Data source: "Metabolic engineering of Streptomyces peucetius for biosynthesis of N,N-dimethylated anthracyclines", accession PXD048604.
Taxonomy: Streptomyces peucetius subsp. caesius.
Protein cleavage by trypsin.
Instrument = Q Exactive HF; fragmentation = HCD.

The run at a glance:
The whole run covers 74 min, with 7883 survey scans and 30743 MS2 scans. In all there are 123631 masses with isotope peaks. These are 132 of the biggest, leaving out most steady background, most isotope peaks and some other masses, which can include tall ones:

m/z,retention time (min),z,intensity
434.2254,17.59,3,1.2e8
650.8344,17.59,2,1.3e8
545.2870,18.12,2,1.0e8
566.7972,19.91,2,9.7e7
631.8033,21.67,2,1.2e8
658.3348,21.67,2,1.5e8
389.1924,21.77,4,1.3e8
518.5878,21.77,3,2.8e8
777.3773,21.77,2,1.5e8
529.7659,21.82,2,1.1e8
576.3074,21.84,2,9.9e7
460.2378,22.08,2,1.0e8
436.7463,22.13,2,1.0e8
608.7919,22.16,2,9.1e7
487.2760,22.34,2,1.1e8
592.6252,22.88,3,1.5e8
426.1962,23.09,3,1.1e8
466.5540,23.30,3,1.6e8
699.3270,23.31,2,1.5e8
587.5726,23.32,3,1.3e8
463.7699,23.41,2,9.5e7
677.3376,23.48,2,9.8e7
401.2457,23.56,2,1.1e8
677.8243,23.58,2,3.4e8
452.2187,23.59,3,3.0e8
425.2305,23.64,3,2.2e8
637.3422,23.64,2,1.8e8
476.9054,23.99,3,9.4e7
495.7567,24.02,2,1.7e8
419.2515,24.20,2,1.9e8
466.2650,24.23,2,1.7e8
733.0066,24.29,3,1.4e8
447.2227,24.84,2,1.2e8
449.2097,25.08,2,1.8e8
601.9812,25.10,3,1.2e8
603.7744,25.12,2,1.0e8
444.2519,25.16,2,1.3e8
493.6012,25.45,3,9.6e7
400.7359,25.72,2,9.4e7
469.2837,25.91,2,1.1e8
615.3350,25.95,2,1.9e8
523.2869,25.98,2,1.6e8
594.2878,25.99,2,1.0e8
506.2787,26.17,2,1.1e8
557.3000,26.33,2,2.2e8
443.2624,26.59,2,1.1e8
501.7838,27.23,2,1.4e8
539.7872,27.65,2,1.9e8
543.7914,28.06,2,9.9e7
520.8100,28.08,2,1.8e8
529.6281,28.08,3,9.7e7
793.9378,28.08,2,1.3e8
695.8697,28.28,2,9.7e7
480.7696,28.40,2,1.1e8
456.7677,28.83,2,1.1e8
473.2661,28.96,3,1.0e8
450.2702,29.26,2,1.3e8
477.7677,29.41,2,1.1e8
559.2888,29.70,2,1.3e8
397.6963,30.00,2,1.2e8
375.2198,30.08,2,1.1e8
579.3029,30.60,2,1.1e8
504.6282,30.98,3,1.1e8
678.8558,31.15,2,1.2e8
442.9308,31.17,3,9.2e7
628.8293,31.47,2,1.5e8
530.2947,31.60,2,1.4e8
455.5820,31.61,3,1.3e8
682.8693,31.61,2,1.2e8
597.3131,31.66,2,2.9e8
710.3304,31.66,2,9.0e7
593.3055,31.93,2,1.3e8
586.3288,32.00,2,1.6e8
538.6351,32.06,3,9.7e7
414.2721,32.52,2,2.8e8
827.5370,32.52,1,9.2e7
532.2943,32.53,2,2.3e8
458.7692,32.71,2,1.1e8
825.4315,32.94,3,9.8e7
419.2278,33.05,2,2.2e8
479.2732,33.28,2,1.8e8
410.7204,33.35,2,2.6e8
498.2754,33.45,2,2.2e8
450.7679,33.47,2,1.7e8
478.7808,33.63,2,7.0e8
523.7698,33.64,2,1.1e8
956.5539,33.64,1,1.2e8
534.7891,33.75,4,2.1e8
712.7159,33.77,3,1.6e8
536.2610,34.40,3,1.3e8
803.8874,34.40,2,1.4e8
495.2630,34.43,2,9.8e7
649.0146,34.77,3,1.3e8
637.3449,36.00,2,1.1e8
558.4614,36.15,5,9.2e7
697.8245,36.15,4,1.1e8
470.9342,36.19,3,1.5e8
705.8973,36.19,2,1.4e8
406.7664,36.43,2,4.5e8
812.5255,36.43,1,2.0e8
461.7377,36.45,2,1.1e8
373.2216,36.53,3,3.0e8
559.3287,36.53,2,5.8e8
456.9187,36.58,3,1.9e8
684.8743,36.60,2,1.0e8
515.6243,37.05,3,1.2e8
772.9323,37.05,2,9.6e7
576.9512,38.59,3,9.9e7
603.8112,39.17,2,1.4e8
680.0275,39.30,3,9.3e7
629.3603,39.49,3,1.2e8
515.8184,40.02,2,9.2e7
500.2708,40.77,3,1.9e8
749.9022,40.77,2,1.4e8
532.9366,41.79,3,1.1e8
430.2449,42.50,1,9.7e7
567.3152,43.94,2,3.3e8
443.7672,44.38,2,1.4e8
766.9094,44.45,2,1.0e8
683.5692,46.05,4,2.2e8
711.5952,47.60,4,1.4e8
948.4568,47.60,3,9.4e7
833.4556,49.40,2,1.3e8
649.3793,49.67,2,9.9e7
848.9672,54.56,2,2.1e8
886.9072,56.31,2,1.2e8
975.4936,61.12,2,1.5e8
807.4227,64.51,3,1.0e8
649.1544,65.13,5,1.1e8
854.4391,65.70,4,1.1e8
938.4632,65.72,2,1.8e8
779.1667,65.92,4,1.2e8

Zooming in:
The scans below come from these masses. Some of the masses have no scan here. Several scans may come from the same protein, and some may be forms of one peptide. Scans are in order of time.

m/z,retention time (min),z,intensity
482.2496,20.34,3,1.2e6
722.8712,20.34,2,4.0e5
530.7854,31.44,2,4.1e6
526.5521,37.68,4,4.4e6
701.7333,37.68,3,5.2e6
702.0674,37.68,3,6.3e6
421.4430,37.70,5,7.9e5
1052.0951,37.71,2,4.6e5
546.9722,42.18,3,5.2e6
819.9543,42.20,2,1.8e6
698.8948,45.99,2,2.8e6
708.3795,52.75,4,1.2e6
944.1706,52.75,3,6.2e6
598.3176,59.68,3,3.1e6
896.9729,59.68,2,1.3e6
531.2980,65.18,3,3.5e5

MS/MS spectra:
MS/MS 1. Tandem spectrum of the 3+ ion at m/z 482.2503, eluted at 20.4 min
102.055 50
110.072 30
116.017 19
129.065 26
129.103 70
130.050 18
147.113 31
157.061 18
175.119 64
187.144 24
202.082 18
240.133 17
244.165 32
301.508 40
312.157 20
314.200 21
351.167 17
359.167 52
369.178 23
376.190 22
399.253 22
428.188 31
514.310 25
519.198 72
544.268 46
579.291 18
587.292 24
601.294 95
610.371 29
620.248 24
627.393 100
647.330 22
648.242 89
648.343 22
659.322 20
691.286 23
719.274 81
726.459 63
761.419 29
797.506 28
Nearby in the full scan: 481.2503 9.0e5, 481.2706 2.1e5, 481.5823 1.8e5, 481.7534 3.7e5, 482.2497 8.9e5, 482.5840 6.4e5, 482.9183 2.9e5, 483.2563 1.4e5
Sequences that fit:
1) RSDC[Carbamidomethyl]EAVLRNPK (confidence 99%)
Peak identities: 147.113 y1+ | 244.165 y2+ | 514.310 y4+ | 627.393 y5+ | 314.200 y5++ | 726.459 y6+ | 399.253 y7++ | 359.167 b3+ | 519.198 b4+ | 648.242 b5+ | 719.274 b6+ | 544.268 b9++ | 601.294 b10++ | 129.103 y1-H2O+ | 610.371 y5-NH3+ | 620.248 a5+ | 691.286 a6+ | 102.055 immonium E

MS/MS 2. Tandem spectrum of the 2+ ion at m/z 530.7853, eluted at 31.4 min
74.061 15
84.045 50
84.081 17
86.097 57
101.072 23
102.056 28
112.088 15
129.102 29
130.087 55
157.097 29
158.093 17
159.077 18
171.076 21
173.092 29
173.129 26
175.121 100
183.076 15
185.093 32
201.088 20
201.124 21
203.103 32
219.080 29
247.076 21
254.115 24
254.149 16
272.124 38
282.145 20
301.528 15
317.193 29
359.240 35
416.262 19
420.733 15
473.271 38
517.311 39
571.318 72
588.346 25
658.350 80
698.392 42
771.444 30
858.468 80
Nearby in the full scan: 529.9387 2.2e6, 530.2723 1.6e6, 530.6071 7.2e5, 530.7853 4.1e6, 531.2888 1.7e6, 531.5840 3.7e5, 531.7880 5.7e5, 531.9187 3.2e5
Sequences that fit:
1) TTSLSPDLAR (confidence 99%)
Peak identities: 175.121 y1+ | 359.240 y3+ | 571.318 y5+ | 658.350 y6+ | 771.444 y7+ | 858.468 y8+ | 203.103 b2+ | 158.093 y1-NH3+ | 420.733 y8-H2O++ | 185.093 b2-H2O+ | 272.124 b3-H2O+ | 74.061 a1+ | 173.129 int. SL-CO | 201.124 int. SL | 86.097 immonium L/I | 112.088 immonium R-NH3
Further peaks fit a co-eluting peptide: EAVATGDVEQATVAAR, charge 3, m/z 529.94; its peaks: 201.088 b2+ | 317.193 y3+ | 416.262 y4+ | 517.311 y5+ | 588.346 y6+

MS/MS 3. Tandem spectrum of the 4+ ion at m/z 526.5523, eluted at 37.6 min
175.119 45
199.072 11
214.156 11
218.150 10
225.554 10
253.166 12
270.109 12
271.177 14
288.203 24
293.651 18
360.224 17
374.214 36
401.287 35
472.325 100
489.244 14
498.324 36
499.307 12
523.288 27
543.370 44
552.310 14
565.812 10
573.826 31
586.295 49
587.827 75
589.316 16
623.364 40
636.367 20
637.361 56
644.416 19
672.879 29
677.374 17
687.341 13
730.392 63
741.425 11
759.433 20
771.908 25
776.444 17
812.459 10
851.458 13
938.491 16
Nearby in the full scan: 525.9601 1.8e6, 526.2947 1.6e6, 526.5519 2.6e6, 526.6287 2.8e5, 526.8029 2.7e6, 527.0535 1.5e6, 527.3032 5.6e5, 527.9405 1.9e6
Sequences that fit:
1) IRDRHPQVTAVADTAALIR (confidence 99%)
Peak identities: 175.119 y1+ | 288.203 y2+ | 401.287 y3+ | 472.325 y4+ | 644.416 y6+ | 759.433 y7+ | 552.310 b9++ | 587.827 b10++ | 637.361 b11++ | 672.879 b12++ | 730.392 b13++ | 271.177 y2-NH3+ | 741.425 y7-H2O+ | 812.459 y8-H2O+ | 253.166 b2-NH3+ | 771.908 b14-H2O++

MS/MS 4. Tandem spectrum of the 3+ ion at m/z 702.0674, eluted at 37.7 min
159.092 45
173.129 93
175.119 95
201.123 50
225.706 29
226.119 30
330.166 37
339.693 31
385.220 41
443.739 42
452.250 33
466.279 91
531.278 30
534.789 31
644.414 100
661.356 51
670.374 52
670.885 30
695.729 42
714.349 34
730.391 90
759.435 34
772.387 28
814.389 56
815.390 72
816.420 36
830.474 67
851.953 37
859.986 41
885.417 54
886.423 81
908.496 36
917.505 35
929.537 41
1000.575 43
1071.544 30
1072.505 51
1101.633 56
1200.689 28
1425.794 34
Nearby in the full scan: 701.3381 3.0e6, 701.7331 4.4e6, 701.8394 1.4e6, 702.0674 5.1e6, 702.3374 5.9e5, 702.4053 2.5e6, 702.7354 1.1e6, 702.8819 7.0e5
Sequences that fit:
1) IRDRHPQVTAVADTAALIR picked at isotope +1 (confidence 99%)
Peak identities: 175.119 y1+ | 644.414 y6+ | 759.435 y7+ | 830.474 y8+ | 929.537 y9+ | 1000.575 y10+ | 1101.633 y11+ | 1200.689 y12+ | 1425.794 y14+ | 859.986 y16++ | 917.505 y17++ | 385.220 b3+ | 339.693 b5++ | 452.250 b7++ | 730.391 b13++ | 851.953 b16++ | 908.496 b17++ | 661.356 b5-NH3+ | 443.739 b7-NH3++ | 695.729 prec-H2O+++ | 173.129 int. VT-CO | 201.123 int. VT | 226.119 int. PQ

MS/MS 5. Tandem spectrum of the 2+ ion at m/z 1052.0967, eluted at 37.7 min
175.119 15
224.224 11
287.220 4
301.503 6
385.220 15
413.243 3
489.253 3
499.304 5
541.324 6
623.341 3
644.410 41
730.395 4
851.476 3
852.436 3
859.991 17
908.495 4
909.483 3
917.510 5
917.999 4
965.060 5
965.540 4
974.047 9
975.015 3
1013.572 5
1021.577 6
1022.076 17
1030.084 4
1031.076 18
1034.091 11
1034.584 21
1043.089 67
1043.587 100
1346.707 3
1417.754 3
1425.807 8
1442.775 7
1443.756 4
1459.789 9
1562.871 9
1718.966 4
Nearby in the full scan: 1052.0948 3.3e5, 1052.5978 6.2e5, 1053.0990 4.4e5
The same neutral mass as scan 3, in a different charge state and at about the same time. The peaks in common include scan 3's b13++, y1+ and y6+.
Sequences that fit:
1) IRDRHPQVTAVADTAALIR (confidence 90%)
Peak identities: 175.119 y1+ | 644.410 y6+ | 1425.807 y14+ | 1562.871 y15+ | 1718.966 y16+ | 859.991 y16++ | 917.510 y17++ | 385.220 b3+ | 541.324 b4+ | 1459.789 b13+ | 730.395 b13++ | 908.495 b17++ | 851.476 y16-NH3++ | 1442.775 b13-NH3+ | 1043.089 prec-H2O++ | 1043.587 prec-NH3++

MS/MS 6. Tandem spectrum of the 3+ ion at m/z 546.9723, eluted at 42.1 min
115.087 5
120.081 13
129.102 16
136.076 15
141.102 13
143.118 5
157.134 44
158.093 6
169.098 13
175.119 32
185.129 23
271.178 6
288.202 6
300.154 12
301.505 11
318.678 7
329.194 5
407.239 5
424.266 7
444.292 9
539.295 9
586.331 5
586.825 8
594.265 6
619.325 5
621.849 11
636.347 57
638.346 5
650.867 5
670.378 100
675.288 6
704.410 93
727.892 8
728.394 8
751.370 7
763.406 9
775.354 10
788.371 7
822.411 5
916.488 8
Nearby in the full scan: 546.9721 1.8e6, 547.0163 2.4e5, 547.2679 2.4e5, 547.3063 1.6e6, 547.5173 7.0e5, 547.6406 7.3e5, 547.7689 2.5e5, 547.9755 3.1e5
Sequences that fit:
1) LADPAVRPDPYGVLR (confidence 99%)
Peak identities: 175.119 y1+ | 288.202 y2+ | 444.292 y4+ | 704.410 y6+ | 916.488 y8+ | 586.331 y10++ | 621.849 y11++ | 670.378 y12++ | 727.892 y13++ | 763.406 y14++ | 185.129 b2+ | 300.154 b3+ | 158.093 y1-NH3+ | 271.178 y2-NH3+ | 157.134 a2+ | 141.102 int. PA-CO | 169.098 int. PA | 424.266 int. PAVR | 636.347 int. PAVRPD | 136.076 immonium Y | 728.394 y13++ isotope

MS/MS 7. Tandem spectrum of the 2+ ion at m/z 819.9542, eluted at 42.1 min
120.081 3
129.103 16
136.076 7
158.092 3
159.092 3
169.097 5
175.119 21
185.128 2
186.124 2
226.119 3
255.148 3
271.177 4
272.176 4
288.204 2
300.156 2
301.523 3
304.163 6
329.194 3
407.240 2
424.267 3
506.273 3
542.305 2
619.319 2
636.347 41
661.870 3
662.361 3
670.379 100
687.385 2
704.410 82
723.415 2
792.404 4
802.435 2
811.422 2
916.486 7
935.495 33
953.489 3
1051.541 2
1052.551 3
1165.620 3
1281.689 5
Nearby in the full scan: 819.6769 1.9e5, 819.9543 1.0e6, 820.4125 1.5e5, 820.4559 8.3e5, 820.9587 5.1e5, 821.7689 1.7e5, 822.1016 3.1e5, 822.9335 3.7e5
The same neutral mass as scan 6, in a different charge state and at about the same time. The peaks in common include scan 6's b2+, b3+, y1+, y2+, y6+, y8+ and y12++.
Sequences that fit:
1) LADPAVRPDPYGVLR (confidence 90%)
Peak identities: 175.119 y1+ | 288.204 y2+ | 704.410 y6+ | 916.486 y8+ | 670.379 y12++ | 185.128 b2+ | 300.156 b3+ | 723.415 b7+ | 935.495 b9+ | 158.092 y1-NH3+ | 271.177 y2-NH3+ | 687.385 y6-NH3+ | 661.870 y12-NH3++ | 169.097 int. PA | 424.267 int. PAVR | 636.347 int. PAVRPD | 136.076 immonium Y

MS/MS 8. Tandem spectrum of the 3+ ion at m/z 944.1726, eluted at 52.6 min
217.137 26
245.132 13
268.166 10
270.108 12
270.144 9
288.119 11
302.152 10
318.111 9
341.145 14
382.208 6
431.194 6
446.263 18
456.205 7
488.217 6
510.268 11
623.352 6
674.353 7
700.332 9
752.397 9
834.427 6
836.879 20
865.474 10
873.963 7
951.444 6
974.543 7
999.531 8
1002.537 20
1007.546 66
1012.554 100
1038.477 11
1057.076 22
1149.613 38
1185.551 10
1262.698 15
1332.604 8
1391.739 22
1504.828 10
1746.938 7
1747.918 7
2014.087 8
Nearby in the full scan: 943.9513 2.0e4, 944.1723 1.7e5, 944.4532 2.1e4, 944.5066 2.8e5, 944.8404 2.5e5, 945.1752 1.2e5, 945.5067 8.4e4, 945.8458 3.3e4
Sequences that fit:
1) LMGETSVVPAVNQIELHPQLQQSGVR (confidence 90%)
Peak identities: 674.353 y6+ | 1012.554 y9+ | 1149.613 y10+ | 1262.698 y11+ | 1391.739 y12+ | 1504.828 y13+ | 1746.938 y15+ | 873.963 y15++ | 2014.087 y18+ | 1007.546 y18++ | 1057.076 y19++ | 245.132 b2+ | 302.152 b3+ | 431.194 b4+ | 700.332 b7-H2O+ | 217.137 a2+ | 268.166 int. VPA | 270.108 int. GET-H2O | 288.119 int. GET | 318.111 int. MGE | 382.208 int. PAVN | 510.268 int. PAVNQ | 623.352 int. PAVNQI

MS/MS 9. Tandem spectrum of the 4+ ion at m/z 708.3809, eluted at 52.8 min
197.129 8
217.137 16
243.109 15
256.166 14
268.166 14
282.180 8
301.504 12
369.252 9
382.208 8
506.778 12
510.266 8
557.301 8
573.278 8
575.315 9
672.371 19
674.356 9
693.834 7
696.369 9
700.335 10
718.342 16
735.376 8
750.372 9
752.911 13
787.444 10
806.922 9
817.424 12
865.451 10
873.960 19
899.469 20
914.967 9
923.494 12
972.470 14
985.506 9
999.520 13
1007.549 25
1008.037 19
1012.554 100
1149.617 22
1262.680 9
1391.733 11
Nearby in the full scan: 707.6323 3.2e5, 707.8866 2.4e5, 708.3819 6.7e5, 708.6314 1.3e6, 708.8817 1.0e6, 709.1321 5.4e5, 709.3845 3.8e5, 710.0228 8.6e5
The same neutral mass as scan 8, at another charge and at about the same time. Recurring here: scan 8's y6+, y9+, y10+, y11+, y12+, y15++ and y18++.
Sequences that fit:
1) LMGETSVVPAVNQIELHPQLQQSGVR (confidence 90%)
Peak identities: 674.356 y6+ | 787.444 y7+ | 1012.554 y9+ | 506.778 y9++ | 1149.617 y10+ | 575.315 y10++ | 1262.680 y11+ | 1391.733 y12+ | 696.369 y12++ | 752.911 y13++ | 873.960 y15++ | 923.494 y16++ | 1007.549 y18++ | 718.342 b7+ | 817.424 b8+ | 985.506 b10+ | 865.451 y15-NH3++ | 700.335 b7-H2O+ | 217.137 a2+ | 197.129 int. VP | 243.109 int. NQ | 268.166 int. VPA | 382.208 int. PAVN | 510.266 int. PAVNQ

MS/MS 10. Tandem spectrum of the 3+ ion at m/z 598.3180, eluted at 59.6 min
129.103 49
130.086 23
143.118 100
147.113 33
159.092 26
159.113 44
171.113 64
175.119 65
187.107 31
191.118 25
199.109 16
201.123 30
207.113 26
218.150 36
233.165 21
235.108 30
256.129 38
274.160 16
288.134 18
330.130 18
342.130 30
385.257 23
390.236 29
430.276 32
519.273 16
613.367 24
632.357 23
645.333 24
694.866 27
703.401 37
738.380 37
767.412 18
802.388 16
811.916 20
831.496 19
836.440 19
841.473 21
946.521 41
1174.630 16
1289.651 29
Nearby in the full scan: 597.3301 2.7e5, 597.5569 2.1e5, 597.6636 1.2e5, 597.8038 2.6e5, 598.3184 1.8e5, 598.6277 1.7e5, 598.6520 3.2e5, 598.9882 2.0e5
Sequences that fit:
1) VAFSVDDIDKALETAAK (confidence 99%)
Peak identities: 147.113 y1+ | 218.150 y2+ | 390.236 y4+ | 519.273 y5+ | 632.357 y6+ | 703.401 y7+ | 831.496 y8+ | 946.521 y9+ | 1174.630 y11+ | 1289.651 y12+ | 645.333 y12++ | 694.866 y13++ | 738.380 y14++ | 811.916 y15++ | 171.113 b2+ | 129.103 y1-H2O+ | 130.086 y1-NH3+ | 201.123 y2-NH3+ | 187.107 y4-NH3++ | 143.118 a2+ | 207.113 int. FS-CO | 235.108 int. FS | 330.130 int. VDD

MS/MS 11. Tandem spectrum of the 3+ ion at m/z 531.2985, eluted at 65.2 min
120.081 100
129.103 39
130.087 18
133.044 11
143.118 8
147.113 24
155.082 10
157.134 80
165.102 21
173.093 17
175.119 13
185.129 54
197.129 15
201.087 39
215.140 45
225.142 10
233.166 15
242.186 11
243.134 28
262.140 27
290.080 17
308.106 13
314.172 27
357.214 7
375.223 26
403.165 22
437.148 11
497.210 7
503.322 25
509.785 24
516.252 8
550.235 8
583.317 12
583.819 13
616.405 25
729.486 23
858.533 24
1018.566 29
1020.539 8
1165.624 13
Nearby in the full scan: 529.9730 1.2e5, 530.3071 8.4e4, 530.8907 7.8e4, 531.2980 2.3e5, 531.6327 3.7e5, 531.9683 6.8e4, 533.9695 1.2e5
Sequences that fit:
1) LAELFC[Carbamidomethyl]EILKLDK (confidence 99%)
Peak identities: 147.113 y1+ | 262.140 y2+ | 375.223 y3+ | 503.322 y4+ | 616.405 y5+ | 729.486 y6+ | 858.533 y7+ | 1018.566 y8+ | 509.785 y8++ | 1165.624 y9+ | 583.317 y9++ | 185.129 b2+ | 314.172 b3+ | 129.103 y1-H2O+ | 130.087 y1-NH3+ | 357.214 y3-H2O+ | 157.134 a2+ | 173.093 int. AE-CO | 201.087 int. AE | 215.140 int. EL-CO | 242.186 int. LK | 243.134 int. EL | 290.080 int. C[Carbamidomethyl]E | 308.106 int. FC[Carbamidomethyl] | 403.165 int. C[Carbamidomethyl]EI | 437.148 int. FC[Carbamidomethyl]E | 516.252 int. C[Carbamidomethyl]EIL | 550.235 int. ELFC[Carbamidomethyl] | 120.081 immonium F | 133.044 immonium C(cam) | 583.819 y9++ isotope

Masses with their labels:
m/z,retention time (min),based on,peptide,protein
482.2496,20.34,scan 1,RSDC[Carbamidomethyl]EAVLRNPK,Putative cytochrome P450 (Q70AR7)
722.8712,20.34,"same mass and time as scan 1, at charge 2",RSDC[Carbamidomethyl]EAVLRNPK,Putative cytochrome P450 (Q70AR7)
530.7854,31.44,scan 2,TTSLSPDLAR,Putative cytochrome P450 (Q70AR7)
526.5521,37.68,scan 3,IRDRHPQVTAVADTAALIR,-
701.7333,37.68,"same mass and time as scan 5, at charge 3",IRDRHPQVTAVADTAALIR,-
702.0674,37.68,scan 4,IRDRHPQVTAVADTAALIR picked at isotope +1,-
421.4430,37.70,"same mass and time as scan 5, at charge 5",IRDRHPQVTAVADTAALIR,-
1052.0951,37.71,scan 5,IRDRHPQVTAVADTAALIR,-
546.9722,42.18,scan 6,LADPAVRPDPYGVLR,Putative cytochrome P450 (Q70AR7)
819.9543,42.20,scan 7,LADPAVRPDPYGVLR,Putative cytochrome P450 (Q70AR7)
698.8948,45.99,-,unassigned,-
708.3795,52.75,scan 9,LMGETSVVPAVNQIELHPQLQQSGVR,-
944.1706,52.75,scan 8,LMGETSVVPAVNQIELHPQLQQSGVR,-
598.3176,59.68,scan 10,VAFSVDDIDKALETAAK,-
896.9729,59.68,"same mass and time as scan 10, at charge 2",VAFSVDDIDKALETAAK,-
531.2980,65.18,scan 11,LAELFC[Carbamidomethyl]EILKLDK,-

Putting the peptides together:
- Scans 1, 2, 6 and 7: 3 peptides of Putative cytochrome P450 (cyp0831, Q70AR7). These scans cover residues 2-26 and 47-58 of its 419 residues.